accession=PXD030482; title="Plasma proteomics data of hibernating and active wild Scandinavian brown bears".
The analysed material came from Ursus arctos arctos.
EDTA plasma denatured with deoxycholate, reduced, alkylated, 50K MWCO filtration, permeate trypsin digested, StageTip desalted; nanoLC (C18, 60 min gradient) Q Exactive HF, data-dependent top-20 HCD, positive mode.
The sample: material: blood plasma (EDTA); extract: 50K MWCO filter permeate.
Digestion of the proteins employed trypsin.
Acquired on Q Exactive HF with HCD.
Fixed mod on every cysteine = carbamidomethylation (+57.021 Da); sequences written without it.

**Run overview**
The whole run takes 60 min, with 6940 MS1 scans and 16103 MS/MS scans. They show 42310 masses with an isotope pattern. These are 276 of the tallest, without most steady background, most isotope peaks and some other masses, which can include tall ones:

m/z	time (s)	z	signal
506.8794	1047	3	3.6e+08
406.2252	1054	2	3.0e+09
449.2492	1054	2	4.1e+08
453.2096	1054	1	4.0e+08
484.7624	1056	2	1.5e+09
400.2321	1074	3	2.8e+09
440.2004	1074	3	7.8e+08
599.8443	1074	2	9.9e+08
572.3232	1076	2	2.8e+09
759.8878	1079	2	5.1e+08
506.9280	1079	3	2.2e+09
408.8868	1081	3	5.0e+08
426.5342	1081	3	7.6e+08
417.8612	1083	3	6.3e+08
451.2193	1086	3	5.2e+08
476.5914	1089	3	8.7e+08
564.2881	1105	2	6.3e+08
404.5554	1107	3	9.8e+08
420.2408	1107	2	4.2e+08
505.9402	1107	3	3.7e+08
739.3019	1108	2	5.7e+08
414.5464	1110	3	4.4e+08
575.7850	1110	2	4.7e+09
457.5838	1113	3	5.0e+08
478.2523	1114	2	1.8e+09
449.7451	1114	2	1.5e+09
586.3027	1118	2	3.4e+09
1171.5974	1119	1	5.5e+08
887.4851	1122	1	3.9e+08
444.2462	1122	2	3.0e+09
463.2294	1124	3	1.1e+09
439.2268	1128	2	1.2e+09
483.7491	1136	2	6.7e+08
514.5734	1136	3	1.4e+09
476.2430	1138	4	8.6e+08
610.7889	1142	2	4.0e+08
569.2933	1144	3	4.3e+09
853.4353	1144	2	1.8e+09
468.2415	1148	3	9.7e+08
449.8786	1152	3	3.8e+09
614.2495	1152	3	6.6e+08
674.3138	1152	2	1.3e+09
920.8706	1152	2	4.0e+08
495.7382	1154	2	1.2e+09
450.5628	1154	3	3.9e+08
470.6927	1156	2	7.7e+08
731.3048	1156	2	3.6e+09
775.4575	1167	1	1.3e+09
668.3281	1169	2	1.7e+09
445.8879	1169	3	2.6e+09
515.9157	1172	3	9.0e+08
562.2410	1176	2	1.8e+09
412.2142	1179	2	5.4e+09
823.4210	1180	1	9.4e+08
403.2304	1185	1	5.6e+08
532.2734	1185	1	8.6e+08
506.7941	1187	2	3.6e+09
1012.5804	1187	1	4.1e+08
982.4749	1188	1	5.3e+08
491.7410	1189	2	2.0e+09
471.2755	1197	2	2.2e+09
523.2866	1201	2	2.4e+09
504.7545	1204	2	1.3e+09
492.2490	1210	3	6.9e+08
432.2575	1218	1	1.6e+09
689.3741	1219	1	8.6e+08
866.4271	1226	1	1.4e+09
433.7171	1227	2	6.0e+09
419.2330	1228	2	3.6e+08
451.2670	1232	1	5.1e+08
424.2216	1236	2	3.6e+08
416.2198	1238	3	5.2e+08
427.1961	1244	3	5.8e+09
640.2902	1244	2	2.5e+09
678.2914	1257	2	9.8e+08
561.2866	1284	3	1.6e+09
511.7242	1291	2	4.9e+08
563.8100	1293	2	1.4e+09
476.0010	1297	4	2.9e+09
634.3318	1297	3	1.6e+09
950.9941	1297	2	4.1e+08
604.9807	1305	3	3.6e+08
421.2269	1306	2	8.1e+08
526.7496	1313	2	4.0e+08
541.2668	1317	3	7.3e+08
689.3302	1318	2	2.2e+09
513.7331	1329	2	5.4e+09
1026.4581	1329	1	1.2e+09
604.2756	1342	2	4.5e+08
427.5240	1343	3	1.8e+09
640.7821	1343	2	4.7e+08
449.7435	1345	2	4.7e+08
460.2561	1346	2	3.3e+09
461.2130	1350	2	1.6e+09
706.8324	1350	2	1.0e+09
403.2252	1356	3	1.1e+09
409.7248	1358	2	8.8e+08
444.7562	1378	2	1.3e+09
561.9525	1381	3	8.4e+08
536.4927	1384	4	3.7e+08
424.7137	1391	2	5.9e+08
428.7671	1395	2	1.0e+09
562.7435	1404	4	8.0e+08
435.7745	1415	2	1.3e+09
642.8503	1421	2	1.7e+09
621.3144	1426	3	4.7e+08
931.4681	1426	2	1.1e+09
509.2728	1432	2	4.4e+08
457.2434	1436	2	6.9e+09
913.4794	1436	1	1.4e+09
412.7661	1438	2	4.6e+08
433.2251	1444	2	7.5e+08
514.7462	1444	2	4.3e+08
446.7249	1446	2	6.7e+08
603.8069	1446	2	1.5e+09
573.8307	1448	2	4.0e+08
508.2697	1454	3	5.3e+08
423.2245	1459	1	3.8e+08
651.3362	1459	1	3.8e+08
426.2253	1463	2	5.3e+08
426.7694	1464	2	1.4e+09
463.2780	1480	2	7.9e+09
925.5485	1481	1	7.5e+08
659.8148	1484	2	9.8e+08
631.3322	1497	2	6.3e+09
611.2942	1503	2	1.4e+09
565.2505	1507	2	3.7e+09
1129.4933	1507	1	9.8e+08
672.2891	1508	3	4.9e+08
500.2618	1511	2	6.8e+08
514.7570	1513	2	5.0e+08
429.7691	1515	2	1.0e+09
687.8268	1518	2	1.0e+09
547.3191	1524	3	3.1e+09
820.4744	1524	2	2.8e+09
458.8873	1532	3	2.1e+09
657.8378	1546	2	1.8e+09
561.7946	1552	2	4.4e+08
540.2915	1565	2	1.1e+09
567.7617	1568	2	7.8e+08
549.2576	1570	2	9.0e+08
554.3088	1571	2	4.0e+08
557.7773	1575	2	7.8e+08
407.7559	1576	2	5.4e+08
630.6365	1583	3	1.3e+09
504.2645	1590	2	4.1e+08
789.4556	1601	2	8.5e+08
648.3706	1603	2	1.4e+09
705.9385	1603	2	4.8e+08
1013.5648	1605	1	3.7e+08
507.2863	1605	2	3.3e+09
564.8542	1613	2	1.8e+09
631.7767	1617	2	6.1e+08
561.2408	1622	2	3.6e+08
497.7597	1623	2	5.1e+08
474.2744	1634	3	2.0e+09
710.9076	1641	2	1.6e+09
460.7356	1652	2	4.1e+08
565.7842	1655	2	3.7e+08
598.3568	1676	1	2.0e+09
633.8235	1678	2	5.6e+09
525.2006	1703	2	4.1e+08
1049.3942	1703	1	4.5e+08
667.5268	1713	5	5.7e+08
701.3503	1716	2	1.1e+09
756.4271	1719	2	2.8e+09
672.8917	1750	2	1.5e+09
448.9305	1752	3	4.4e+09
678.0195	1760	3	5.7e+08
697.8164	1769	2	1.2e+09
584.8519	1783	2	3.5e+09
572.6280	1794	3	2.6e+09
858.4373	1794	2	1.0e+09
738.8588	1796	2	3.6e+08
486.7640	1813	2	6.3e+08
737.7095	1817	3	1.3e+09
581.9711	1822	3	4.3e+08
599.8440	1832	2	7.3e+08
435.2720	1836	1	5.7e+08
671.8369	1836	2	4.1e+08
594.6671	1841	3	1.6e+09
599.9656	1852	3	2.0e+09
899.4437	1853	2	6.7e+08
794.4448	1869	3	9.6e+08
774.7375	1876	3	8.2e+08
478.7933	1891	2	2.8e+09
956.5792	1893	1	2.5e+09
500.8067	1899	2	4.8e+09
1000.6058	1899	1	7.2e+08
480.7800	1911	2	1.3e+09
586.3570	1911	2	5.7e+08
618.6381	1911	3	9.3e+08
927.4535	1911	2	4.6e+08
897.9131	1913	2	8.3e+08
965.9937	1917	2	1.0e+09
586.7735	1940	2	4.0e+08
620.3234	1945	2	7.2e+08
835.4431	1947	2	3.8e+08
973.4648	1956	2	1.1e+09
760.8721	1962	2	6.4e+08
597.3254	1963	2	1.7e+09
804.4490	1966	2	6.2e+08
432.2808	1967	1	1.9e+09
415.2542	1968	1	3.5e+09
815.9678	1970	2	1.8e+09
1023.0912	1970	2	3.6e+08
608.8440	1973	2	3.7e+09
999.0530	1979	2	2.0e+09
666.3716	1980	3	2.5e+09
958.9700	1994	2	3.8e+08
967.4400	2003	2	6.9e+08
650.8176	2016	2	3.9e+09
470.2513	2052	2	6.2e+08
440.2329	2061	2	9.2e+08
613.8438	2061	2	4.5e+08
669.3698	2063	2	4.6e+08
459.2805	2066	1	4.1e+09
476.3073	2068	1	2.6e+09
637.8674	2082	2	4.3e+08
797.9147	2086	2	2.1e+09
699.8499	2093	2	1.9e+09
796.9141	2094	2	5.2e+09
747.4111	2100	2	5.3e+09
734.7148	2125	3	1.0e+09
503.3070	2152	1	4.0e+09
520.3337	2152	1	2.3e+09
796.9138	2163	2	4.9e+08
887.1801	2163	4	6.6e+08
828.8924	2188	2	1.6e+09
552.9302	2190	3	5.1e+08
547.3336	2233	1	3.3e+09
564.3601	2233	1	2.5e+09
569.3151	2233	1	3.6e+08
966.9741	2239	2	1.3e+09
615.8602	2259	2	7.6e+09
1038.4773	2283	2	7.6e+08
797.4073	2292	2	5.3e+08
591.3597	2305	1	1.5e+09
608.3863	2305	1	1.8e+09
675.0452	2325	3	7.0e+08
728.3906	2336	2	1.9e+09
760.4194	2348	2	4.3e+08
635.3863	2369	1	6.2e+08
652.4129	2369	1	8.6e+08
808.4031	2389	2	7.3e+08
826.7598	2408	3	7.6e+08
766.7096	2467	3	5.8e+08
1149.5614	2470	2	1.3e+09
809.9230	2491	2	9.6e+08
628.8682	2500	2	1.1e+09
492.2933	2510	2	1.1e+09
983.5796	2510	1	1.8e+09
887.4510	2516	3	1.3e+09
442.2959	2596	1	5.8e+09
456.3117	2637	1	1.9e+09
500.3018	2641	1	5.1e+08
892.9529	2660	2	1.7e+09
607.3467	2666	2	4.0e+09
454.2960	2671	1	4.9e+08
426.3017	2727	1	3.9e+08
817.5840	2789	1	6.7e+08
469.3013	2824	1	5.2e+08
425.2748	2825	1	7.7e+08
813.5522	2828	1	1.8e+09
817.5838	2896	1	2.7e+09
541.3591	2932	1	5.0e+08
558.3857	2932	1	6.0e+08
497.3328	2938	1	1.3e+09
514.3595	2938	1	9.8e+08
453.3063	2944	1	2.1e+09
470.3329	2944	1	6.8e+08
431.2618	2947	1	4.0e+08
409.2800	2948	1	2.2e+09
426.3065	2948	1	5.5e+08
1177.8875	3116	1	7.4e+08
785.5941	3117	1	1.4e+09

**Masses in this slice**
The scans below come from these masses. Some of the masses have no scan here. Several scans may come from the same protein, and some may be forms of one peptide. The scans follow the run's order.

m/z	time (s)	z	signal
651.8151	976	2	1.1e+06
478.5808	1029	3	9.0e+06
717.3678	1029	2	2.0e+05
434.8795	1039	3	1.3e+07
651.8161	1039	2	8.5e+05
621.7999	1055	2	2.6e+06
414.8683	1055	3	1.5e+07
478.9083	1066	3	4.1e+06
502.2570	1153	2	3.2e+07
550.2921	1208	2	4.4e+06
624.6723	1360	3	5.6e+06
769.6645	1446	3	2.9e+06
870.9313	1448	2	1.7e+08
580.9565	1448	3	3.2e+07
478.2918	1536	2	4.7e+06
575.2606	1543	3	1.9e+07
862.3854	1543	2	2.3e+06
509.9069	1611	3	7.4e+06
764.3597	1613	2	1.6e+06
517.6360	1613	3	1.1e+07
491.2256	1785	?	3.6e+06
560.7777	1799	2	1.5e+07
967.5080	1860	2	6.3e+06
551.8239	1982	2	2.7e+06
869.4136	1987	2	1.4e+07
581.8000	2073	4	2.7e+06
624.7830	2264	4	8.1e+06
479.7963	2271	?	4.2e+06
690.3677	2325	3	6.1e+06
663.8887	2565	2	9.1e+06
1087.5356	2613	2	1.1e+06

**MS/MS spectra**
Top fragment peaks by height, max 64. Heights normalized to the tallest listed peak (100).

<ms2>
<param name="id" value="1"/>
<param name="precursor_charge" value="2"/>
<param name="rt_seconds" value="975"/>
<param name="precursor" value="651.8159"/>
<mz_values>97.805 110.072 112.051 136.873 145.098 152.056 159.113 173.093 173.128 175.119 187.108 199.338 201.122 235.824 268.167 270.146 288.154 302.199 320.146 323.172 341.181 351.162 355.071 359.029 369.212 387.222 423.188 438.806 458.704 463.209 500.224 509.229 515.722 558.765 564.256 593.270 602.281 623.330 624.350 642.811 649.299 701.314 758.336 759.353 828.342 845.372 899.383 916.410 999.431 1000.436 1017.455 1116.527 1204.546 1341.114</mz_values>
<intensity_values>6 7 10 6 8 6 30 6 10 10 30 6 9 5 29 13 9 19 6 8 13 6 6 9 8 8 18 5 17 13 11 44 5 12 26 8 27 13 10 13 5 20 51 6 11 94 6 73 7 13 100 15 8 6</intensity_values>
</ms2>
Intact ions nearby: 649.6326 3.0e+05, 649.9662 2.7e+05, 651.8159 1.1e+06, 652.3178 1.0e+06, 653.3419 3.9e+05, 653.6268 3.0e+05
Assigned peaks: 175.119 = y1, 463.209 = y3, 564.256 = y4, 701.314 = y5, 758.336 = y6, 845.372 = y7, 423.188 = y7²⁺, 916.410 = y8, 458.704 = y8²⁺, 1017.455 = y9, 509.229 = y9²⁺, 1116.527 = y10, 558.765 = y10²⁺, 602.281 = y11²⁺, 187.108 = b2, 387.222 = b4, 828.342 = y7-NH3, 899.383 = y8-NH3, 999.431 = y9-H2O, 500.224 = y9-H2O²⁺, 593.270 = y11-H2O²⁺, 268.167 = b3-H2O, 369.212 = b4-H2O, 159.113 = a2, 642.811 = prec-H2O²⁺, 145.098 = int. TA-CO, 173.093 = int. TA, 173.128 = int. VT-CO, 201.122 = int. VT, 270.146 = int. SVT-H2O, 288.154 = int. SVT, 110.072 = imm(H)
Call: VSVTASGHTCQR 0.99
From: Plasminogen (PLG, A0A384BVT0, Ursus maritimus)

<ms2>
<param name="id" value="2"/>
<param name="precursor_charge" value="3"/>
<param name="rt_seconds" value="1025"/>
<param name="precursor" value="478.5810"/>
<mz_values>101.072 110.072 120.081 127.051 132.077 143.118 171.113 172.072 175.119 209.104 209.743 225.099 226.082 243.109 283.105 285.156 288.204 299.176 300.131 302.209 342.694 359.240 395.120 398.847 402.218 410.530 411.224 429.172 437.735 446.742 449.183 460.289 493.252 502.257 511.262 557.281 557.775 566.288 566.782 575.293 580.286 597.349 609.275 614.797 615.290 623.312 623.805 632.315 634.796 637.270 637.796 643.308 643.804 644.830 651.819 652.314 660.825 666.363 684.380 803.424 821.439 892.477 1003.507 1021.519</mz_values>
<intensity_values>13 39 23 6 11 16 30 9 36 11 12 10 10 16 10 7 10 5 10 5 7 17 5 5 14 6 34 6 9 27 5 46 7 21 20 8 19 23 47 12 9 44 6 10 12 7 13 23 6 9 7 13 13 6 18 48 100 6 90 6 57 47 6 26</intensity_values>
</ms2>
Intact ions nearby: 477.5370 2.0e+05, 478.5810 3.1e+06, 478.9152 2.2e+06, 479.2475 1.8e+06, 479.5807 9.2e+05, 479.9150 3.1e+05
Assigned peaks: 175.119 = y1, 288.204 = y2, 359.240 = y3, 460.289 = y4, 597.349 = y5, 299.176 = y5²⁺, 684.380 = y6, 342.694 = y6²⁺, 821.439 = y7, 411.224 = y7²⁺, 892.477 = y8, 446.742 = y8²⁺, 1021.519 = y9, 511.262 = y9²⁺, 575.293 = y10²⁺, 632.315 = y11²⁺, 660.825 = y12²⁺, 171.113 = b2, 285.156 = b3, 666.363 = y6-H2O, 803.424 = y7-H2O, 402.218 = y7-H2O²⁺, 437.735 = y8-H2O²⁺, 1003.507 = y9-H2O, 502.257 = y9-H2O²⁺, 566.288 = y10-H2O²⁺, 566.782 = y10-NH3²⁺, 623.312 = y11-H2O²⁺, 623.805 = y11-NH3²⁺, 651.819 = y12-H2O²⁺, 652.314 = y12-NH3²⁺, 143.118 = a2, 172.072 = int. GN, 209.104 = int. AH, 225.099 = int. HS, 243.109 = int. NQ, 300.131 = int. GNQ, 429.172 = int. GNQE, 101.072 = imm(Q), 110.072 = imm(H)
Call: LGNQEAHSHTALR 0.99
From: Serpin family F member 2 (SERPINF2, A0A452RKW1, Ursus americanus)

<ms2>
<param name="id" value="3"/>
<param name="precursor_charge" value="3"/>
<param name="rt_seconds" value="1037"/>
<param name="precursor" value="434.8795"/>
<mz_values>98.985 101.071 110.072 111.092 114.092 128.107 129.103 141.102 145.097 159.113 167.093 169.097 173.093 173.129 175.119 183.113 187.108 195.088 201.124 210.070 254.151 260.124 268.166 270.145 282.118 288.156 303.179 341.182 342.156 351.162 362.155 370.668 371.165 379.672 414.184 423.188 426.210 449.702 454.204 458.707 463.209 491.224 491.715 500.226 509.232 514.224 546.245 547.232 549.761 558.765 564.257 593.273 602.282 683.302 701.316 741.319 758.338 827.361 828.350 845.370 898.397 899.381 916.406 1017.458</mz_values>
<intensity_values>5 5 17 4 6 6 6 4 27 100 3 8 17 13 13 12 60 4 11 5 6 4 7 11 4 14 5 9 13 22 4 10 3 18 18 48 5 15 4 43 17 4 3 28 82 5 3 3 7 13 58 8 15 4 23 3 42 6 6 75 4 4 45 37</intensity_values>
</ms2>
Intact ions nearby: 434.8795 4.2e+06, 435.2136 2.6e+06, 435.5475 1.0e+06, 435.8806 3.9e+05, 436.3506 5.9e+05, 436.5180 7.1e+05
The same neutral mass as scan 1, in a different charge state. Recurring here: scan 1's y7, y7²⁺, y8, y8²⁺, y9, y9²⁺, y10²⁺ and y11²⁺.
Assigned peaks: 175.119 = y1, 303.179 = y2, 463.209 = y3, 564.257 = y4, 701.316 = y5, 351.162 = y5²⁺, 758.338 = y6, 379.672 = y6²⁺, 845.370 = y7, 423.188 = y7²⁺, 916.406 = y8, 458.707 = y8²⁺, 1017.458 = y9, 509.232 = y9²⁺, 558.765 = y10²⁺, 602.282 = y11²⁺, 187.108 = b2, 546.245 = y4-H2O, 547.232 = y4-NH3, 683.302 = y5-H2O, 342.156 = y5-H2O²⁺, 370.668 = y6-H2O²⁺, 827.361 = y7-H2O, 828.350 = y7-NH3, 414.184 = y7-H2O²⁺, 898.397 = y8-H2O, 899.381 = y8-NH3, 449.702 = y8-H2O²⁺, 500.226 = y9-H2O²⁺, 549.761 = y10-H2O²⁺, 593.273 = y11-H2O²⁺, 169.097 = b2-H2O, 268.166 = b3-H2O, 159.113 = a2, 145.097 = int. TA-CO, 167.093 = int. GH-CO, 173.093 = int. TA, 173.129 = int. VT-CO, 183.113 = int. VT-H2O, 195.088 = int. GH, 201.124 = int. VT, 260.124 = int. TAS, 270.145 = int. SVT-H2O, 282.118 = int. SGH, 288.156 = int. SVT, 101.071 = imm(Q), 110.072 = imm(H)
Call: VSVTASGHTCQR 0.99
From: Plasminogen (PLG, A0A384BVT0, Ursus maritimus)

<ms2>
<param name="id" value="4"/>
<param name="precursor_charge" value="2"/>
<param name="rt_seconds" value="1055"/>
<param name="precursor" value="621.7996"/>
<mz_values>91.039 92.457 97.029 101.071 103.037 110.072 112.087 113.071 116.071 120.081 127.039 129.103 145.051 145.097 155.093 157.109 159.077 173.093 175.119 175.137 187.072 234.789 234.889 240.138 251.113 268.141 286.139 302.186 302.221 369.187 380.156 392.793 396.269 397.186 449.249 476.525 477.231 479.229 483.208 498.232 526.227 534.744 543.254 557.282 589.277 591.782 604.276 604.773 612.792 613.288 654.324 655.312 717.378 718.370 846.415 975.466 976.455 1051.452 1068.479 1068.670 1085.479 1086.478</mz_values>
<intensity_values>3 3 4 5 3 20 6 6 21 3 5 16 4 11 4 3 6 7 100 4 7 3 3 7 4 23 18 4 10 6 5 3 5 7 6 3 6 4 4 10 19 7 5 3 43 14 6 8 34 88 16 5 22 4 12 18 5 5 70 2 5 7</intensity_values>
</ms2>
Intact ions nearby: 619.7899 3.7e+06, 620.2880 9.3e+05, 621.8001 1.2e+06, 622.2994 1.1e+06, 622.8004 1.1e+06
Assigned peaks: 175.119 = y1, 589.277 = y5, 717.378 = y6, 846.415 = y7, 975.466 = y8, 268.141 = b2, 397.186 = b3, 526.227 = b4, 654.324 = b5, 477.231 = b8²⁺, 1068.479 = b9, 534.744 = b9²⁺, 157.109 = y1-H2O, 286.139 = y5-H2O²⁺, 479.229 = y8-H2O²⁺, 557.282 = y9-H2O²⁺, 251.113 = b2-NH3, 380.156 = b3-NH3, 1051.452 = b9-NH3, 369.187 = a3, 498.232 = a4, 612.792 = prec-H2O²⁺, 613.288 = prec-NH3²⁺, 101.071 = imm(Q), 112.087 = imm(R-NH3)
Call: [Gln->pyro-Glu]-QREEKPAMDR 0.99
From: a variant or close relative of Extracellular matrix protein 1 (ECM1, A0A384CHP2, Ursus maritimus)

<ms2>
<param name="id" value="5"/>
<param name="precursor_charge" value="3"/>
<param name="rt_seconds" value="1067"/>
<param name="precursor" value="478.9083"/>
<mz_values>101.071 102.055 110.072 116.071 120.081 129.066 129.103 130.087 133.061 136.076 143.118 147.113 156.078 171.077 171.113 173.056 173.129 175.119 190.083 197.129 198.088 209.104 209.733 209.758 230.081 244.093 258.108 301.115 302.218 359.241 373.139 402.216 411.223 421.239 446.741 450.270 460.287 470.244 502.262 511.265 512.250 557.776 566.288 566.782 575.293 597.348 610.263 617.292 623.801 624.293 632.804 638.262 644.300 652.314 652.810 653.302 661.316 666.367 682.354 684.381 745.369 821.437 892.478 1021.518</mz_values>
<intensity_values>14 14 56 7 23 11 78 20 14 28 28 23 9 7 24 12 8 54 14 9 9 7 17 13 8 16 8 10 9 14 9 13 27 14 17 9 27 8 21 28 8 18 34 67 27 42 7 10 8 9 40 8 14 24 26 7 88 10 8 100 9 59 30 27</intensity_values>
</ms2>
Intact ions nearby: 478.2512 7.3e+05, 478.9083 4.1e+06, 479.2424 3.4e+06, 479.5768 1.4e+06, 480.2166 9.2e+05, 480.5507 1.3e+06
Compared with scan 2, this peptide measures about 0.98 Da heavier. The peaks in common include that scan's y6, y7, y7²⁺, y8, y8²⁺, y9, y9²⁺ and y10²⁺. Moved by the same mass, divided by the ion's charge: that scan's y11²⁺ to 632.804, y12²⁺ to 661.316.
Assigned peaks: 175.119 = y1, 359.241 = y3, 460.287 = y4, 597.348 = y5, 684.381 = y6, 821.437 = y7, 411.223 = y7²⁺, 892.478 = y8, 446.741 = y8²⁺, 1021.518 = y9, 511.265 = y9²⁺, 575.293 = y10²⁺, 632.804 = y11²⁺, 661.316 = y12²⁺, 171.113 = b2, 666.367 = y6-H2O, 402.216 = y7-H2O²⁺, 502.262 = y9-H2O²⁺, 566.288 = y10-H2O²⁺, 566.782 = y10-NH3²⁺, 623.801 = y11-H2O²⁺, 624.293 = y11-NH3²⁺, 652.314 = y12-H2O²⁺, 652.810 = y12-NH3²⁺, 143.118 = a2, 173.056 = int. GN[Deamidated], 209.104 = int. AH, 244.093 = int. N[Deamidated]Q, 258.108 = int. QE, 301.115 = int. GN[Deamidated]Q, 101.071 = imm(Q), 102.055 = imm(E), 110.072 = imm(H)
Call: LGN[Deamidated]QEAHSHTALR 0.98
From: Serpin family F member 2 (SERPINF2, A0A452RKW1, Ursus americanus)

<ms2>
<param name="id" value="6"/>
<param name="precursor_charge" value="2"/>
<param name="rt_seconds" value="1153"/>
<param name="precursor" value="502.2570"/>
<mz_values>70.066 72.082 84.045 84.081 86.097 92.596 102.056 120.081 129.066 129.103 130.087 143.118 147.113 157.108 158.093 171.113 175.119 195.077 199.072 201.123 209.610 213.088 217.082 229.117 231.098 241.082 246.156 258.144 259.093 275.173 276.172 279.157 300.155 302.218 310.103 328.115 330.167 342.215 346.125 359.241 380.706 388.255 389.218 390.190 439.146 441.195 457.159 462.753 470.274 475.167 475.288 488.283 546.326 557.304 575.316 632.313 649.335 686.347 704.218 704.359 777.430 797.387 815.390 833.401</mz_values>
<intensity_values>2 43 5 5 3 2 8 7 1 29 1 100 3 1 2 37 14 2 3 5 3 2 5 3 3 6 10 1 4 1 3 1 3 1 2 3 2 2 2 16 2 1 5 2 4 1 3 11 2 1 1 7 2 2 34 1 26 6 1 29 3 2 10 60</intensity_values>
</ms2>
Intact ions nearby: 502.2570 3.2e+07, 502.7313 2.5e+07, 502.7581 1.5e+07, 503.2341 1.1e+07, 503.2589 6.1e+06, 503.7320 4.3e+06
Assigned peaks: 175.119 = y1, 246.156 = y2, 359.241 = y3, 488.283 = y4, 575.316 = y5, 704.359 = y6, 833.401 = y7, 171.113 = b2, 300.155 = b3, 157.108 = y1-H2O, 158.093 = y1-NH3, 342.215 = y3-NH3, 470.274 = y4-H2O, 557.304 = y5-H2O, 279.157 = y5-H2O²⁺, 686.347 = y6-H2O, 815.390 = y7-H2O, 143.118 = a2, 199.072 = int. ES-H2O, 201.123 = int. VE-CO, 217.082 = int. ES, 229.117 = int. VE, 231.098 = int. EE-CO, 241.082 = int. EE-H2O, 259.093 = int. EE, 328.115 = int. EES-H2O, 330.167 = int. SEL, 346.125 = int. EES, 475.167 = int. EESE, 72.082 = imm(V), 84.045 = imm(E-H2O), 86.097 = imm(L/I), 102.056 = imm(E)
Call: AVEESELAR 0.99
From: Complement component C9 (C9, A0A384C7Q7, Ursus maritimus)

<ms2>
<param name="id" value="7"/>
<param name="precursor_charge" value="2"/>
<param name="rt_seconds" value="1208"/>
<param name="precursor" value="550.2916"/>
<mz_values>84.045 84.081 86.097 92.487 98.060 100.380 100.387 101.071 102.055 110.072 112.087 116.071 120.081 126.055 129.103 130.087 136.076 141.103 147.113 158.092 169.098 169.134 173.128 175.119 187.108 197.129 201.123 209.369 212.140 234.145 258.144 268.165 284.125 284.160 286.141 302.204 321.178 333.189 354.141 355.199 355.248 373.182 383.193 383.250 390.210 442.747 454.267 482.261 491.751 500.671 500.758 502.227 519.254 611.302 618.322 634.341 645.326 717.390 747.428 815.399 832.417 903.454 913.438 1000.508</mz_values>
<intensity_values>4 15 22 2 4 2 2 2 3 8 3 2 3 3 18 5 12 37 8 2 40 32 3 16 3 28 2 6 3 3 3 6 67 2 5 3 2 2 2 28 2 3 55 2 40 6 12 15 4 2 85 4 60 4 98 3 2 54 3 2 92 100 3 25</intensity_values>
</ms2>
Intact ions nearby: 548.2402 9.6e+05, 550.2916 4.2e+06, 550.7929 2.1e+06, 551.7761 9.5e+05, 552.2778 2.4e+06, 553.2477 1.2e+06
Assigned peaks: 175.119 = y1, 333.189 = y3, 390.210 = y4, 519.254 = y5, 618.322 = y6, 717.390 = y7, 832.417 = y8, 903.454 = y9, 1000.508 = y10, 500.758 = y10²⁺, 197.129 = b2, 268.165 = b3, 383.193 = b4, 482.261 = b5, 158.092 = y1-NH3, 373.182 = y4-NH3, 502.227 = y5-NH3, 491.751 = y10-H2O²⁺, 169.134 = a2, 355.199 = a4, 454.267 = a5, 141.103 = int. PA-CO, 169.098 = int. PA, 284.125 = int. PAD, 286.141 = int. ADV, 611.302 = int. PADVVE, 84.045 = imm(E-H2O), 102.055 = imm(E), 112.087 = imm(R-NH3)
Call: VPADVVEGSAR 0.99
From: Pregnancy zone protein-like (LOC103669182, A0A8M1H324, Ursus maritimus)

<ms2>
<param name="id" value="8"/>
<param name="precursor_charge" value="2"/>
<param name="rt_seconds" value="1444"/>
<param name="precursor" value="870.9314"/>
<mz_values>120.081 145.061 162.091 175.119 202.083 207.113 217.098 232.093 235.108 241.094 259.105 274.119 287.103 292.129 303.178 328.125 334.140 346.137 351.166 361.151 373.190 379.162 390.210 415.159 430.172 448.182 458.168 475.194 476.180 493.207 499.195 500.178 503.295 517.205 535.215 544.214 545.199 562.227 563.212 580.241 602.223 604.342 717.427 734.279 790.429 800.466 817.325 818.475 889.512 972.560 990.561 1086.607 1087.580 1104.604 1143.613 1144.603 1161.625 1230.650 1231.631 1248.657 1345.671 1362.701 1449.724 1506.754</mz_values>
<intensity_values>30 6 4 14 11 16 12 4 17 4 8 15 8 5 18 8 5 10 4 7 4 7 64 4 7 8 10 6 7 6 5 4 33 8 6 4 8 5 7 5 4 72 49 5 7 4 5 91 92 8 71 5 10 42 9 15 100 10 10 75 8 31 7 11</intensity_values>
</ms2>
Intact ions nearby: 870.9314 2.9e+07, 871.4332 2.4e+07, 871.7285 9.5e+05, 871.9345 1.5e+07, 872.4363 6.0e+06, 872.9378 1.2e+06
Assigned peaks: 175.119 = y1, 303.178 = y3, 390.210 = y4, 503.295 = y5, 604.342 = y6, 717.427 = y7, 818.475 = y8, 889.512 = y9, 990.561 = y10, 1104.604 = y11, 1161.625 = y12, 1248.657 = y13, 1362.701 = y14, 1449.724 = y15, 1506.754 = y16, 235.108 = b2, 292.129 = b3, 379.162 = b4, 493.207 = b5, 580.241 = b6, 800.466 = y8-H2O, 1087.580 = y11-NH3, 1143.613 = y12-H2O, 1144.603 = y12-NH3, 1230.650 = y13-H2O, 1231.631 = y13-NH3, 1345.671 = y14-NH3, 217.098 = b2-H2O, 274.119 = b3-H2O, 361.151 = b4-H2O, 475.194 = b5-H2O, 476.180 = b5-NH3, 562.227 = b6-H2O, 563.212 = b6-NH3, 734.279 = b8-NH3, 207.113 = a2, 351.166 = a4, 145.061 = int. SG, 202.083 = int. SN, 232.093 = int. SGS, 241.094 = int. GSN-H2O, 259.105 = int. GSN, 346.137 = int. SGSN, 120.081 = imm(F)
Call: FSGSNSGNTATLTISGAR 0.99
From: Ig-like domain-containing protein (A0A452QLV6, Ursus americanus)

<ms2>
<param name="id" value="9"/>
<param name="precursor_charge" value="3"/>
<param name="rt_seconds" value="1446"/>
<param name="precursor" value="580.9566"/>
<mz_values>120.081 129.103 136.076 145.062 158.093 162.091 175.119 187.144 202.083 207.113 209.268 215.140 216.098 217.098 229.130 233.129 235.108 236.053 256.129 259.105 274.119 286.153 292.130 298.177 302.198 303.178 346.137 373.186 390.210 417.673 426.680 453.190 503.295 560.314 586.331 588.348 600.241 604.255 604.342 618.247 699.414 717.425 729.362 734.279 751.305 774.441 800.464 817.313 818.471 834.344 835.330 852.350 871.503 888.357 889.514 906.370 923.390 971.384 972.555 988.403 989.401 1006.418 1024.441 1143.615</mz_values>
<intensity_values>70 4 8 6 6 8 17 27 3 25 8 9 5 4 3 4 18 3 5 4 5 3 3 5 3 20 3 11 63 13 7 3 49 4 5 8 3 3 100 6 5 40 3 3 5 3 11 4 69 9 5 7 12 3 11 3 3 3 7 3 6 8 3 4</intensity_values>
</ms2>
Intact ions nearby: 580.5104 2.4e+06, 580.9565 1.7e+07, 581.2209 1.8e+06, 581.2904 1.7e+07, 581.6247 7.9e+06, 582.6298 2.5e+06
The same neutral mass as scan 8, in a different charge state and at about the same time. Shared peaks include that scan's y1, y3, y4, y5, y6, y7, y8 and y9.
Assigned peaks: 175.119 = y1, 303.178 = y3, 390.210 = y4, 503.295 = y5, 604.342 = y6, 717.425 = y7, 818.471 = y8, 889.514 = y9, 235.108 = b2, 292.130 = b3, 751.305 = b8, 852.350 = b9, 923.390 = b10, 1024.441 = b11, 158.093 = y1-NH3, 229.130 = y2-NH3, 286.153 = y3-NH3, 373.186 = y4-NH3, 586.331 = y6-H2O, 699.414 = y7-H2O, 800.464 = y8-H2O, 871.503 = y9-H2O, 972.555 = y10-H2O, 1143.615 = y12-H2O, 217.098 = b2-H2O, 274.119 = b3-H2O, 734.279 = b8-NH3, 834.344 = b9-H2O, 835.330 = b9-NH3, 906.370 = b10-NH3, 1006.418 = b11-H2O, 207.113 = a2, 145.062 = int. SG, 187.144 = int. TL-CO, 202.083 = int. SN, 215.140 = int. TL, 216.098 = int. NT, 259.105 = int. GSN, 346.137 = int. SGSN, 120.081 = imm(F)
Call: FSGSNSGNTATLTISGAR 0.99
From: Ig-like domain-containing protein (A0A452QLV6, Ursus americanus)

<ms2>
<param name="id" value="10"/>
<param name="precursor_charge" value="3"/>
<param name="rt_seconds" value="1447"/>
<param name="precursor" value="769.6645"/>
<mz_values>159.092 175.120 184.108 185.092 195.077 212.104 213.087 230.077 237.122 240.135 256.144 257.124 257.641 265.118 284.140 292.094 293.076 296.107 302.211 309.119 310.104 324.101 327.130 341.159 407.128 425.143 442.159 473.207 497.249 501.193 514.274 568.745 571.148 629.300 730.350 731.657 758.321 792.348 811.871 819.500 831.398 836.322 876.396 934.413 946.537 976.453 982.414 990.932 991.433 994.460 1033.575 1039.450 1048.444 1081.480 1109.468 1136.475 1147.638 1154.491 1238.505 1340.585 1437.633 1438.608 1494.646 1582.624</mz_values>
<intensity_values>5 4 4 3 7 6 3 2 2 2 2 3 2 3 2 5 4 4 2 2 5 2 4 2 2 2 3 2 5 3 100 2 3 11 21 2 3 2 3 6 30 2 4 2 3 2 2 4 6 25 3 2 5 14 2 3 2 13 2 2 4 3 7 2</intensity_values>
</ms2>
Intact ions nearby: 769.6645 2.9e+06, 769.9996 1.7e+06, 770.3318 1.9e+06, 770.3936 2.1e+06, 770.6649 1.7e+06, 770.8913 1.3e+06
Assigned peaks: 175.120 = y1, 514.274 = y4, 257.641 = y4²⁺, 629.300 = y5, 730.350 = y6, 831.398 = y7, 994.460 = y8, 1154.491 = y9, 1437.633 = y11, 1494.646 = y12, 811.871 = y13²⁺, 876.396 = y14²⁺, 990.932 = y16²⁺, 1048.444 = y17²⁺, 212.104 = b2, 327.130 = b3, 497.249 = y4-NH3, 976.453 = y8-H2O, 982.414 = y16-NH3²⁺, 195.077 = b2-NH3, 309.119 = b3-H2O, 310.104 = b3-NH3, 1136.475 = b10-NH3, 184.108 = a2, 185.092 = int. PD-CO, 213.087 = int. PD, 230.077 = int. DN, 237.122 = int. YT-CO, 256.144 = int. PW-CO, 265.118 = int. YT, 284.140 = int. PW, 296.107 = int. CY-CO, 324.101 = int. CY, 341.159 = int. GPW, 442.159 = int. PDND, 501.193 = int. GPWC, 159.092 = imm(W), 991.433 = y16²⁺ 13C
Call: NPDNDEKGPWCYTTDPNQR 0.99
From: Plasminogen (PLG, A0A384BVT0, Ursus maritimus)

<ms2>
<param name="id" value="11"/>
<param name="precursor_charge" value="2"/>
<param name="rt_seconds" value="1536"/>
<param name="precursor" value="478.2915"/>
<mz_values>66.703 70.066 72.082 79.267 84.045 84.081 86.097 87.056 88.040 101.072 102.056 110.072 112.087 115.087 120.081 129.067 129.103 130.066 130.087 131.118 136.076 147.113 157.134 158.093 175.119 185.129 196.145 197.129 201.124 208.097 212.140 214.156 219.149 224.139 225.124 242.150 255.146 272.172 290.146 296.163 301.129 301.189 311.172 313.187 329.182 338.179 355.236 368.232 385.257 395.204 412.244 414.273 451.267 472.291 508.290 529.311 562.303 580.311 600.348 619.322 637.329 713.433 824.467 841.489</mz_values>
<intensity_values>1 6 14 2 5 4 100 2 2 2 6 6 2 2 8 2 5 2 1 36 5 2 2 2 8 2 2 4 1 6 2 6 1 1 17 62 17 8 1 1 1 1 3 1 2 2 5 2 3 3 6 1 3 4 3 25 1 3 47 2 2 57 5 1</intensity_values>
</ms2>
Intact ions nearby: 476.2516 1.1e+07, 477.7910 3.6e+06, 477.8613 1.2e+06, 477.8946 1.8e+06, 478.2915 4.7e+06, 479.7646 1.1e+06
Assigned peaks: 175.119 = y1, 600.348 = y5, 713.433 = y6, 841.489 = y8, 185.129 = b2, 242.150 = b3, 355.236 = b4, 158.093 = y1-NH3, 824.467 = y8-NH3, 412.244 = y8-H2O²⁺, 224.139 = b3-H2O, 157.134 = a2, 214.156 = a3, 101.072 = int. AG-CO, 129.067 = int. AG, 70.066 = imm(P), 84.045 = imm(E-H2O), 84.081 = imm(K-NH3), 86.097 = imm(L/I), 102.056 = imm(E), 112.087 = imm(R-NH3)
Call: LAGLKPAER with an M+1 precursor 0.85
From: Vacuolar protein sorting-associated protein 18 homolog (VPS18, A0A452RPD4, Ursus americanus)

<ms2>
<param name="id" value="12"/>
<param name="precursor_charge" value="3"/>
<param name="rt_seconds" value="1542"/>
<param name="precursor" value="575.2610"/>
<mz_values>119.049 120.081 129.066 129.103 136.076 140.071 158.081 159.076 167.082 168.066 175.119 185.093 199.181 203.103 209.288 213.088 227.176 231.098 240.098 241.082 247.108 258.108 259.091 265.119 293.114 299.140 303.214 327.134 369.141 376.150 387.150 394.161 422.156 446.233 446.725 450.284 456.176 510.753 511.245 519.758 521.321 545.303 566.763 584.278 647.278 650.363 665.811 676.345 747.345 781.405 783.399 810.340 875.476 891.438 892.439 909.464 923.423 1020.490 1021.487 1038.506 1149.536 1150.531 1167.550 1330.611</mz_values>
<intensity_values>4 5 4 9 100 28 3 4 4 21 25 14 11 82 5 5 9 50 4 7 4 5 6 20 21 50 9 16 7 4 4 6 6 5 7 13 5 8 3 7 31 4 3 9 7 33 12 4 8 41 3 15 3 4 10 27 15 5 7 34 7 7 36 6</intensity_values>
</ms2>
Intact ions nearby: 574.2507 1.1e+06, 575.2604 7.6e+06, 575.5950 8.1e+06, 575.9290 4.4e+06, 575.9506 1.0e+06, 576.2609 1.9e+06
Assigned peaks: 175.119 = y1, 303.214 = y2, 450.284 = y3, 521.321 = y4, 650.363 = y5, 781.405 = y6, 909.464 = y7, 1038.506 = y8, 519.758 = y8²⁺, 1167.550 = y9, 584.278 = y9²⁺, 1330.611 = y10, 665.811 = y10²⁺, 747.345 = y11²⁺, 231.098 = b2, 394.161 = b3, 892.439 = y7-NH3, 446.233 = y7-H2O²⁺, 446.725 = y7-NH3²⁺, 1020.490 = y8-H2O, 1021.487 = y8-NH3, 510.753 = y8-H2O²⁺, 511.245 = y8-NH3²⁺, 1149.536 = y9-H2O, 1150.531 = y9-NH3, 213.088 = b2-H2O, 376.150 = b3-H2O, 203.103 = a2, 240.098 = int. EQ-H2O, 241.082 = int. EE-H2O, 258.108 = int. EQ, 259.091 = int. EE, 265.119 = int. EY-CO, 293.114 = int. EY, 299.140 = int. YY-CO, 327.134 = int. YY, 369.141 = int. EEQ-H2O, 387.150 = int. EEQ, 422.156 = int. YEE, 456.176 = int. EYY, 120.081 = imm(F), 136.076 = imm(Y)
Call: TEYYEEQMEAFKR 0.99
From: Complement component C9 (C9, A0A384C7Q7, Ursus maritimus)

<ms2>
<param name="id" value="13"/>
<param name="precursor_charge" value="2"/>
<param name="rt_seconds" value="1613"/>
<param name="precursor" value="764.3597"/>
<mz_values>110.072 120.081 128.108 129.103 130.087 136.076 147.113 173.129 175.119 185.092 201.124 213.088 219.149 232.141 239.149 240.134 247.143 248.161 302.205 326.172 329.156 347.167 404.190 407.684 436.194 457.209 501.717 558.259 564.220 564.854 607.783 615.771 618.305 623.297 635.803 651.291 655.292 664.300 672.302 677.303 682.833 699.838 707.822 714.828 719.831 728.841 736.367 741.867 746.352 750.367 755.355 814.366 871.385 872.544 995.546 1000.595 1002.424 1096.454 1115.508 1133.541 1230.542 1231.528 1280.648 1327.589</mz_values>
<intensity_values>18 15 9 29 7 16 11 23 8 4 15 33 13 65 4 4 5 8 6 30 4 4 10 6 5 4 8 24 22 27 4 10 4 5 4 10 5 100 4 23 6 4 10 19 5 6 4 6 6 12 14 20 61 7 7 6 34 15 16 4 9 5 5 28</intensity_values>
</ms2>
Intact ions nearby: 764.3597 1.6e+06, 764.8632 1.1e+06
Assigned peaks: 175.119 = y1, 232.141 = y2, 347.167 = y3, 404.190 = y4, 564.220 = y5, 677.303 = y6, 814.366 = y7, 407.684 = y7²⁺, 871.385 = y8, 436.194 = y8²⁺, 1002.424 = y9, 501.717 = y9²⁺, 1115.508 = y10, 558.259 = y10²⁺, 1230.542 = y11, 615.771 = y11²⁺, 1327.589 = y12, 664.300 = y12²⁺, 714.828 = y13²⁺, 201.124 = b2, 329.156 = y3-H2O, 655.292 = y12-H2O²⁺, 173.129 = a2, 755.355 = prec-H2O²⁺, 185.092 = int. PD-CO, 213.088 = int. PD, 326.172 = int. PDL, 457.209 = int. PDLM, 651.291 = int. PDLMGH, 110.072 = imm(H)
Call: VTPDLMGHLCGN[Deamidated]GR 0.99
From: Extracellular matrix protein 1 (ECM1, A0A384CHP2, Ursus maritimus)

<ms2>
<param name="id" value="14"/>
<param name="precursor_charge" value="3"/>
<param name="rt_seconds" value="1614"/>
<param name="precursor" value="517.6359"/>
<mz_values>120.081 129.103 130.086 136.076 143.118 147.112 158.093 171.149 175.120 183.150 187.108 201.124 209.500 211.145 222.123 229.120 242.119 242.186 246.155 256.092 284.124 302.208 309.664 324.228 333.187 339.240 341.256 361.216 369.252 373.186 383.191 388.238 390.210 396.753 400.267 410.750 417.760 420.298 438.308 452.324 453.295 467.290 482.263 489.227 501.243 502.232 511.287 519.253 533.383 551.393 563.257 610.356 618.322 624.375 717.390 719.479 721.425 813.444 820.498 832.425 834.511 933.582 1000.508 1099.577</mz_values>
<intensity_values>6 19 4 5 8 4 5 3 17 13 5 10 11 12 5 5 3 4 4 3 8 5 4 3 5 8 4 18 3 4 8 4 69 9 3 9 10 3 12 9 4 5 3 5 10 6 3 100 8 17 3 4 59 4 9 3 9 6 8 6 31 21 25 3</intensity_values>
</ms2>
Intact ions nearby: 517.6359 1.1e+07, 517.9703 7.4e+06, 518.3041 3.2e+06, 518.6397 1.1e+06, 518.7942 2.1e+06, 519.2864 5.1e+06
Compared with scan 7, the neutral mass is about 451.32 Da heavier. The peaks in common include that scan's y1, y3, y4, y5, y6, y7, y8 and y10. Moved by the same mass: scan 7's b3 to 719.479 (b7 here), b4 to 834.511 (b8 here), b5 to 933.582 (b9 here).
Assigned peaks: 175.120 = y1, 246.155 = y2, 333.187 = y3, 390.210 = y4, 519.253 = y5, 618.322 = y6, 309.664 = y6²⁺, 717.390 = y7, 832.425 = y8, 1000.508 = y10, 1099.577 = y11, 211.145 = b2, 324.228 = b3, 452.324 = b4, 551.393 = b5, 719.479 = b7, 834.511 = b8, 417.760 = b8²⁺, 933.582 = b9, 467.290 = b9²⁺, 158.093 = y1-NH3, 373.186 = y4-NH3, 501.243 = y5-H2O, 502.232 = y5-NH3, 533.383 = b5-H2O, 183.150 = a2, 201.124 = int. VE-CO, 229.120 = int. VE, 242.186 = int. LK, 284.124 = int. PAD, 339.240 = int. PLK, 341.256 = int. LKV, 383.191 = int. VPAD, 438.308 = int. PLKV, 482.263 = int. PADVV
Call: LPLKVPADVVEGSAR 0.99
From: Pregnancy zone protein-like (LOC103669182, A0A8M1H324, Ursus maritimus)

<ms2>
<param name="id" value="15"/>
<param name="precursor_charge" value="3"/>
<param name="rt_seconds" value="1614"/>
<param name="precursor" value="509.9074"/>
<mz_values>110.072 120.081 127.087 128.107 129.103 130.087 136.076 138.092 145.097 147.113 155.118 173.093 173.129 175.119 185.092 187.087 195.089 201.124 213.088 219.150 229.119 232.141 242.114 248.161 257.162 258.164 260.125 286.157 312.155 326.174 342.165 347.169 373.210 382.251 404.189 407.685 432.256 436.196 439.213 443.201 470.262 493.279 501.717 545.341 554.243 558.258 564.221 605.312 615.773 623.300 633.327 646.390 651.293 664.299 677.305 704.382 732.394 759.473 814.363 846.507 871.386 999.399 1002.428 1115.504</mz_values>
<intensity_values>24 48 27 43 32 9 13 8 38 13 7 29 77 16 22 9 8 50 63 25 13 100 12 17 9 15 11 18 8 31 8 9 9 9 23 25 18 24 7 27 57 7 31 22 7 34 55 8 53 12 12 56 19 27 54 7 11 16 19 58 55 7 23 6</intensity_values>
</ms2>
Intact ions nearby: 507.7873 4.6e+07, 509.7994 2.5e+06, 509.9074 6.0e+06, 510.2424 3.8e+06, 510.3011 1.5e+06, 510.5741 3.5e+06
Same neutral mass as scan 13, in a different charge state and at about the same time. Shared peaks include scan 13's y8, y8²⁺, y9, y9²⁺, y10, y10²⁺, y11²⁺ and y12²⁺.
Assigned peaks: 175.119 = y1, 232.141 = y2, 347.169 = y3, 404.189 = y4, 564.221 = y5, 677.305 = y6, 814.363 = y7, 407.685 = y7²⁺, 871.386 = y8, 436.196 = y8²⁺, 1002.428 = y9, 501.717 = y9²⁺, 1115.504 = y10, 558.258 = y10²⁺, 615.773 = y11²⁺, 664.299 = y12²⁺, 443.201 = y12³⁺, 201.124 = b2, 173.129 = a2, 185.092 = int. PD-CO, 195.089 = int. GH, 213.088 = int. PD, 229.119 = int. DL, 326.174 = int. PDL, 439.213 = int. LMGH, 651.293 = int. PDLMGH, 110.072 = imm(H)
Call: VTPDLMGHLCGN[Deamidated]GR 0.99
From: Extracellular matrix protein 1 (ECM1, A0A384CHP2, Ursus maritimus)

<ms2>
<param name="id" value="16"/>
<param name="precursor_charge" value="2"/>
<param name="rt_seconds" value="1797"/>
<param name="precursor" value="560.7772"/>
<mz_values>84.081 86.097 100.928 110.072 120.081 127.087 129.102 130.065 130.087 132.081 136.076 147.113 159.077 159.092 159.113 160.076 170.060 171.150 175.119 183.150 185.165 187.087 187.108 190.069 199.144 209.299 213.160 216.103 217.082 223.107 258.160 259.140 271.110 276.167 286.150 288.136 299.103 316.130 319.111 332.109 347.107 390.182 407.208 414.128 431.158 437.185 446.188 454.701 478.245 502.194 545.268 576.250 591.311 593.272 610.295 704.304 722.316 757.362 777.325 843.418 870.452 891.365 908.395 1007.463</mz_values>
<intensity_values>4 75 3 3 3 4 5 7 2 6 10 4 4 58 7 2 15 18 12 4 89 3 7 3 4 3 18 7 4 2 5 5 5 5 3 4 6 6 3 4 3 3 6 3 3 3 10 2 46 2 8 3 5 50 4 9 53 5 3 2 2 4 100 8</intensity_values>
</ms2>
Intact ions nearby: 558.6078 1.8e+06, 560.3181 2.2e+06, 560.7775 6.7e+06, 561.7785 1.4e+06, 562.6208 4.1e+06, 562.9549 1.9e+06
Assigned peaks: 175.119 = y1, 276.167 = y2, 407.208 = y3, 478.245 = y4, 593.272 = y5, 722.316 = y6, 908.395 = y7, 454.701 = y7²⁺, 1007.463 = y8, 213.160 = b2, 259.140 = y2-NH3, 390.182 = y3-NH3, 576.250 = y5-NH3, 288.136 = y5-H2O²⁺, 704.304 = y6-H2O, 891.365 = y7-NH3, 446.188 = y7-NH3²⁺, 185.165 = a2, 316.130 = int. WE, 431.158 = int. WED, 502.194 = int. WEDA, 86.097 = imm(L/I), 159.092 = imm(W)
Call: LVWEDAMTR 0.99
From: Extracellular matrix protein 1 (ECM1, A0A384CHP2, Ursus maritimus)

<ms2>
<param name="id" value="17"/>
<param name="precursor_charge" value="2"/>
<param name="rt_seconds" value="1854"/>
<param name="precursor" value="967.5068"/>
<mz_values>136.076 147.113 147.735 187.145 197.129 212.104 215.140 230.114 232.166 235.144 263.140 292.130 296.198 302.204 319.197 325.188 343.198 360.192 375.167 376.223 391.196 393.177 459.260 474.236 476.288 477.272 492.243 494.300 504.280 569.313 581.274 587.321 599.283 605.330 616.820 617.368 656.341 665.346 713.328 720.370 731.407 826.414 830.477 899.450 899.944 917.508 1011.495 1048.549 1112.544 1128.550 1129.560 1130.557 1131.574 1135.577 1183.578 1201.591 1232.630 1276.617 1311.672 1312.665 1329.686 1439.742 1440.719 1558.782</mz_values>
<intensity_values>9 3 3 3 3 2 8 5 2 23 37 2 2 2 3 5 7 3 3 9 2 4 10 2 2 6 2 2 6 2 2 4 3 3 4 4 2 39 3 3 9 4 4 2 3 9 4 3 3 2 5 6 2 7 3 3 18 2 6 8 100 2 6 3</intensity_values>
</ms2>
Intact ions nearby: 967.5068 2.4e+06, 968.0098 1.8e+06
Assigned peaks: 147.113 = y1, 319.197 = y3, 504.280 = y5, 617.368 = y6, 731.407 = y7, 830.477 = y8, 917.508 = y9, 459.260 = y9²⁺, 1048.549 = y10, 1135.577 = y11, 1232.630 = y12, 616.820 = y12²⁺, 1329.686 = y13, 665.346 = y13²⁺, 1558.782 = y15, 263.140 = b2, 376.223 = b3, 477.272 = b4, 605.330 = b5, 1311.672 = y13-H2O, 1312.665 = y13-NH3, 656.341 = y13-H2O²⁺, 1439.742 = y14-H2O, 1440.719 = y14-NH3, 720.370 = y14-H2O²⁺, 587.321 = b5-H2O, 235.144 = a2, 187.145 = int. LT-CO, 197.129 = int. LT-H2O, 212.104 = int. TQ-H2O, 215.140 = int. LT, 230.114 = int. TQ, 325.188 = int. LTQ-H2O, 343.198 = int. LTQ, 599.283 = int. PPSMSV, 136.076 = imm(Y)
Call: YVLTQPPSMSVNLGQTAK 0.99
From: Ig-like domain-containing protein (A0A452QLV6, Ursus americanus)

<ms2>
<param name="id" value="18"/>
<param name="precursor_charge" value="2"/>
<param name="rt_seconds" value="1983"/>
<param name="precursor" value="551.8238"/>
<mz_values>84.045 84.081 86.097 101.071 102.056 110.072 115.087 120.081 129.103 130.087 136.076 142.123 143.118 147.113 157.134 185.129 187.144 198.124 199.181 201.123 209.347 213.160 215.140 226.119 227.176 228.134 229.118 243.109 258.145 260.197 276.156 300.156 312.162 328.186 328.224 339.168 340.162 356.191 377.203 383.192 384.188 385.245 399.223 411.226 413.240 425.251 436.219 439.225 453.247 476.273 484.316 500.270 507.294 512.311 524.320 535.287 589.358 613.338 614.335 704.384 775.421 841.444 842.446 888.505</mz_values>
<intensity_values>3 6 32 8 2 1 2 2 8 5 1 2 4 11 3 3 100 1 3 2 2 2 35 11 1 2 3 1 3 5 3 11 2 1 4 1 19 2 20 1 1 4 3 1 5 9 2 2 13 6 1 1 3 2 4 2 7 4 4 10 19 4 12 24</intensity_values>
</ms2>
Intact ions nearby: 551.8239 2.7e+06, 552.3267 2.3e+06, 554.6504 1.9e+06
Assigned peaks: 147.113 = y1, 276.156 = y2, 377.203 = y3, 476.273 = y4, 589.358 = y5, 704.384 = y6, 775.421 = y7, 888.505 = y8, 215.140 = b2, 328.224 = b3, 129.103 = y1-H2O, 130.087 = y1-NH3, 258.145 = y2-H2O, 187.144 = a2, 157.134 = int. LA-CO, 185.129 = int. LA, 199.181 = int. LL-CO, 201.123 = int. VT, 213.160 = int. LV, 227.176 = int. LL, 229.118 = int. DL, 300.156 = int. LAD, 328.186 = int. DLV, 399.223 = int. ADLV, 413.240 = int. LLAD, 84.045 = imm(E-H2O), 84.081 = imm(K-NH3), 86.097 = imm(L/I), 102.056 = imm(E)
Call: TLLADLVTEK 0.99
From: Pregnancy zone protein-like (LOC103669182, A0A8M1H324, Ursus maritimus)

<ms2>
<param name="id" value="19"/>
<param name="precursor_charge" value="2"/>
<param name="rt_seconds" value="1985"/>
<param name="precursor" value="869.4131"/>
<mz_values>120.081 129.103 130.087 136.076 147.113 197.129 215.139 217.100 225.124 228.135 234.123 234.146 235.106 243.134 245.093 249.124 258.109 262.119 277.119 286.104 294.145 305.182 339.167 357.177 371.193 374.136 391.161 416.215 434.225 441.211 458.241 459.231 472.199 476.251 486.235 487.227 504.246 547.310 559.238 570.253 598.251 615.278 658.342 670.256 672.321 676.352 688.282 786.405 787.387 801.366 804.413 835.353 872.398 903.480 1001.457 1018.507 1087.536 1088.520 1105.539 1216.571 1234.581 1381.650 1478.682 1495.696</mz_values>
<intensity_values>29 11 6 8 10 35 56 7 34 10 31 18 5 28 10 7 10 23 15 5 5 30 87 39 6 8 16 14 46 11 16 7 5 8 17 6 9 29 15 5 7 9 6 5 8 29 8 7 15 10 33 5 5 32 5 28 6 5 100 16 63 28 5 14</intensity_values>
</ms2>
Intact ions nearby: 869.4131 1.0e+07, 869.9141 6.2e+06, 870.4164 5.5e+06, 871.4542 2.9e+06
Assigned peaks: 147.113 = y1, 234.146 = y2, 305.182 = y3, 434.225 = y4, 547.310 = y5, 676.352 = y6, 804.413 = y7, 903.480 = y8, 1018.507 = y9, 1105.539 = y10, 1234.581 = y11, 1381.650 = y12, 1495.696 = y13, 243.134 = b2, 357.177 = b3, 504.246 = b4, 835.353 = b7, 129.103 = y1-H2O, 130.087 = y1-NH3, 416.215 = y4-H2O, 658.342 = y6-H2O, 786.405 = y7-H2O, 787.387 = y7-NH3, 1087.536 = y10-H2O, 1088.520 = y10-NH3, 1216.571 = y11-H2O, 225.124 = b2-H2O, 339.167 = b3-H2O, 486.235 = b4-H2O, 615.278 = b5-H2O, 215.139 = a2, 476.251 = a4, 228.135 = int. LN, 234.123 = int. NF-CO, 249.124 = int. FE-CO, 258.109 = int. QE, 262.119 = int. NF, 277.119 = int. FE, 371.193 = int. QEI, 391.161 = int. NFE, 120.081 = imm(F)
Call: ELNFESDVQEIEASK 0.99
From: Plasminogen (PLG, A0A384BVT0, Ursus maritimus)

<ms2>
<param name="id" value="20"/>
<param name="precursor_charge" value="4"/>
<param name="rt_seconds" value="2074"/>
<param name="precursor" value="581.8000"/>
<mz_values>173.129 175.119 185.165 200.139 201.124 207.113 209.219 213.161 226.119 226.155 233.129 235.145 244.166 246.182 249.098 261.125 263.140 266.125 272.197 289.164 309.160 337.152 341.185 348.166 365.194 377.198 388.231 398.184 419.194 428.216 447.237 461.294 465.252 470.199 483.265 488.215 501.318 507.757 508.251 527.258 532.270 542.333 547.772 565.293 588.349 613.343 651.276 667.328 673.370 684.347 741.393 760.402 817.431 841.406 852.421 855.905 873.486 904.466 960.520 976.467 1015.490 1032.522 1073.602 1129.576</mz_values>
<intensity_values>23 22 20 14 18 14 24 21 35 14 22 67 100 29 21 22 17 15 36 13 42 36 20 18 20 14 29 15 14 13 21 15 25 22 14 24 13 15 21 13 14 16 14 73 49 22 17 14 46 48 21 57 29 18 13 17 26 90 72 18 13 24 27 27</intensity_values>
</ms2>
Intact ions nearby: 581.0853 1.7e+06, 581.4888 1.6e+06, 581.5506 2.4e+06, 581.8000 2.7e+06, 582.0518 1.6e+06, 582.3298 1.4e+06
Assigned peaks: 175.119 = y1, 613.343 = y5, 817.431 = y7, 904.466 = y8, 1032.522 = y9, 1129.576 = y10, 565.293 = y10²⁺, 377.198 = y10³⁺, 266.125 = b2, 365.194 = b3, 684.347 = b6, 1015.490 = y9-NH3, 507.757 = y9-H2O²⁺, 508.251 = y9-NH3²⁺, 249.098 = b2-NH3, 348.166 = b3-NH3, 447.237 = b4-NH3, 667.328 = b6-NH3, 398.184 = int. PWN
Call: QHVVYGPWNLPQSGFSHLTR with an M+1 precursor 0.98
From: Extracellular matrix protein 1 (ECM1, A0A384CHP2, Ursus maritimus)

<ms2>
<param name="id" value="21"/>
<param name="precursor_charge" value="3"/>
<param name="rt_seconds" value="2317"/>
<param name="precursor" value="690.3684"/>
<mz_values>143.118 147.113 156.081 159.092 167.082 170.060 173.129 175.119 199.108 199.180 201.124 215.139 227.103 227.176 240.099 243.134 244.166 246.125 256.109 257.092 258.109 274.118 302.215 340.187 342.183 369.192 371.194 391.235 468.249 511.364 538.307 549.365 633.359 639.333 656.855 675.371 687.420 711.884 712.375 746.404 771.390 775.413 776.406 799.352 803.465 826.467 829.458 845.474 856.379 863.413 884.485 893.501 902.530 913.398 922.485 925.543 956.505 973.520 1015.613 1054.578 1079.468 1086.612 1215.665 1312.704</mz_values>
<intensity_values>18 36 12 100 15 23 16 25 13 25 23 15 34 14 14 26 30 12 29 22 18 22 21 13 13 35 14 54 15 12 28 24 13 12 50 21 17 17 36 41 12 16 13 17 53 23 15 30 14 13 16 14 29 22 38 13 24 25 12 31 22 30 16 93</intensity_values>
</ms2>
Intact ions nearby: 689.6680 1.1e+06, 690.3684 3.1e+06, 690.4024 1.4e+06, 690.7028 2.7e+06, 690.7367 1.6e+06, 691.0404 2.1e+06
Assigned peaks: 147.113 = y1, 391.235 = y3, 538.307 = y4, 675.371 = y5, 746.404 = y6, 845.474 = y7, 973.520 = y8, 1086.612 = y9, 1215.665 = y10, 1312.704 = y11, 656.855 = y11²⁺, 274.118 = b2, 956.505 = y8-NH3, 711.884 = y12-H2O²⁺, 712.375 = y12-NH3²⁺, 776.406 = y13-H2O²⁺, 256.109 = b2-H2O, 369.192 = b3-H2O, 246.125 = a2, 173.129 = int. SL-CO, 199.108 = int. PE-CO, 199.180 = int. LL-CO, 201.124 = int. SL, 215.139 = int. LE-CO, 227.103 = int. PE, 227.176 = int. LL, 240.099 = int. EQ-H2O, 243.134 = int. LE, 258.109 = int. EQ, 340.187 = int. PEI, 371.194 = int. LEQ, 468.249 = int. LEQP, 159.092 = imm(W)
Call: WSLLEQPEIQVAHFPFK 0.99
From: Serpin family F member 2 (SERPINF2, A0A452RKW1, Ursus americanus)

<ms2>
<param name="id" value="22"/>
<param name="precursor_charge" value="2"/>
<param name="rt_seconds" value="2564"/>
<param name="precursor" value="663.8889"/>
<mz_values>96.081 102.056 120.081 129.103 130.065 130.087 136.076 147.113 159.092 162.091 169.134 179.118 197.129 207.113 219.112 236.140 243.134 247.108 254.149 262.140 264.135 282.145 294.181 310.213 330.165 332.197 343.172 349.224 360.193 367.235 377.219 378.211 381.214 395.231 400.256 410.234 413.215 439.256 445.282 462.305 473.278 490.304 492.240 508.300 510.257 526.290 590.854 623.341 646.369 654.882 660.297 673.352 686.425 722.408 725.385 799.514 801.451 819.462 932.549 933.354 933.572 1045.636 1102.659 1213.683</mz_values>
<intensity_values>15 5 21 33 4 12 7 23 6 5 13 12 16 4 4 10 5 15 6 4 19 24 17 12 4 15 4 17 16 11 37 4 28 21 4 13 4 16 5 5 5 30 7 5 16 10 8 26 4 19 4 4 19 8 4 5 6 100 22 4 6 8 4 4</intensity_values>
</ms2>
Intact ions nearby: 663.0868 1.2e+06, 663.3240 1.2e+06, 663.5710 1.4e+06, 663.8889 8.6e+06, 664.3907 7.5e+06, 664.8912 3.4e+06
Assigned peaks: no assignments
Call: no confident match

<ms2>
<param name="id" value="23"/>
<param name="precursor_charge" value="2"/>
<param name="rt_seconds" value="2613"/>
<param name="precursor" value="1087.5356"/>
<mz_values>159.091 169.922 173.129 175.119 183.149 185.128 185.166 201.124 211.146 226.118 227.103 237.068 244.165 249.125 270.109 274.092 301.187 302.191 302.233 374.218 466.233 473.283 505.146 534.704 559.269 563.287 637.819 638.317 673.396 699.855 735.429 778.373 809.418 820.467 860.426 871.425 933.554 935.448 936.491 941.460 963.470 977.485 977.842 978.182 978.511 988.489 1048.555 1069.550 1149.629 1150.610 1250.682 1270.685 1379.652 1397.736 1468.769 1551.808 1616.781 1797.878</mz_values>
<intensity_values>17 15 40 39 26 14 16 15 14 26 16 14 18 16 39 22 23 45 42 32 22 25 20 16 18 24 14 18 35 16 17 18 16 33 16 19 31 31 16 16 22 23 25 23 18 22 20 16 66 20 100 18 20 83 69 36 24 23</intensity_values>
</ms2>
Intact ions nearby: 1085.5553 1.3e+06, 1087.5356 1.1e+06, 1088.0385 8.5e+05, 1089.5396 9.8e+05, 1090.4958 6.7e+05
Assigned peaks: 175.119 = y1, 374.218 = y3, 473.283 = y4, 673.396 = y6, 820.467 = y7, 933.554 = y8, 1149.629 = y10, 1250.682 = y11, 1397.736 = y12, 1468.769 = y13, 185.128 = b2, 1551.808 = y14-CH4SO, 1797.878 = y16-CH4SO
Call: LAQDMM[Oxidation]AFTTDLFSLVAQR 0.60; alternatively LAQDM[Oxidation]MAFTTDLFSLVAQR 0.35
From: Serpin family F member 2 (SERPINF2, A0A452RKW1, Ursus americanus)

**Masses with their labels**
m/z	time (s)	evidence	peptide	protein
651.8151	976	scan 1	VSVTASGHTCQR	PLG
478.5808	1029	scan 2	LGNQEAHSHTALR	SERPINF2
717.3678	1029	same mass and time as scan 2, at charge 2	LGNQEAHSHTALR	SERPINF2
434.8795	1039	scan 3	VSVTASGHTCQR	PLG
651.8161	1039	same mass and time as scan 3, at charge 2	VSVTASGHTCQR	PLG
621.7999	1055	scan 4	[Gln->pyro-Glu]-QREEKPAMDR	a variant or close relative of ECM1
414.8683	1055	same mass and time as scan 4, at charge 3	[Gln->pyro-Glu]-QREEKPAMDR	a variant or close relative of ECM1
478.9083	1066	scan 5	LGN[Deamidated]QEAHSHTALR	SERPINF2
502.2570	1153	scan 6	AVEESELAR	Complement component C9 (A0A384C7Q7)
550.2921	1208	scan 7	VPADVVEGSAR	Pregnancy zone protein-like (A0A8M1H324)
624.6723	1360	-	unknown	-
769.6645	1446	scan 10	NPDNDEKGPWCYTTDPNQR	PLG
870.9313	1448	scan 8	FSGSNSGNTATLTISGAR	Ig-like domain-containing protein (A0A452QLV6)
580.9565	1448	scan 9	FSGSNSGNTATLTISGAR	Ig-like domain-containing protein (A0A452QLV6)
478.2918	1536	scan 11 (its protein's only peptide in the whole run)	LAGLKPAER with an M+1 precursor	VPS18 (rests on one peptide)
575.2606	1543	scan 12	TEYYEEQMEAFKR	Complement component C9 (A0A384C7Q7)
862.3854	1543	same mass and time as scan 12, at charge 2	TEYYEEQMEAFKR	Complement component C9 (A0A384C7Q7)
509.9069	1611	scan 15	VTPDLMGHLCGN[Deamidated]GR	ECM1
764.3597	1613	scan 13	VTPDLMGHLCGN[Deamidated]GR	ECM1
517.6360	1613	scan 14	LPLKVPADVVEGSAR	Pregnancy zone protein-like (A0A8M1H324)
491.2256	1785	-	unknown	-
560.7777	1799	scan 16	LVWEDAMTR	ECM1
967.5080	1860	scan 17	YVLTQPPSMSVNLGQTAK	Ig-like domain-containing protein (A0A452QLV6)
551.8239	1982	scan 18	TLLADLVTEK	Pregnancy zone protein-like (A0A8M1H324)
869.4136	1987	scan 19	ELNFESDVQEIEASK	PLG
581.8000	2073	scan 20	QHVVYGPWNLPQSGFSHLTR with an M+1 precursor	ECM1
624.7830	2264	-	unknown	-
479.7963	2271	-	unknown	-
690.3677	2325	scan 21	WSLLEQPEIQVAHFPFK	SERPINF2
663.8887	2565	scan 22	unknown	-
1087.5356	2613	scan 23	LAQDMM[Oxidation]AFTTDLFSLVAQR (site uncertain)	SERPINF2

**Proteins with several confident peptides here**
- Scans 1, 3, 10 and 19: 3 peptides of Plasminogen (PLG, A0A384BVT0, Ursus maritimus). These scans cover residues 154-172, 287-298 and 644-658 of its 812 residues.
- Scans 2, 5, 21 and 23: 3 peptides of Serpin family F member 2 (SERPINF2, A0A452RKW1, Ursus americanus). These scans cover residues 52-64, 82-100 and 277-293 of its 491 residues.
- Scans 4, 13, 15, 16 and 20: 4 peptides of Extracellular matrix protein 1 (ECM1, A0A384CHP2, Ursus maritimus) or of its close relatives.
- Scans 6 and 12: 2 peptides of Complement component C9 (C9, A0A384C7Q7, Ursus maritimus). These scans cover residues 146-154 and 214-226 of its 570 residues.
- Scans 7, 14 and 18: 3 peptides of Pregnancy zone protein-like (LOC103669182, A0A8M1H324, Ursus maritimus). These scans cover residues 71-80 and 933-947 of its 1478 residues.
- Scans 8, 9 and 17: 2 peptides of Ig-like domain-containing protein (A0A452QLV6, Ursus americanus). These scans cover residues 4-21 and 63-80 of its 106 residues.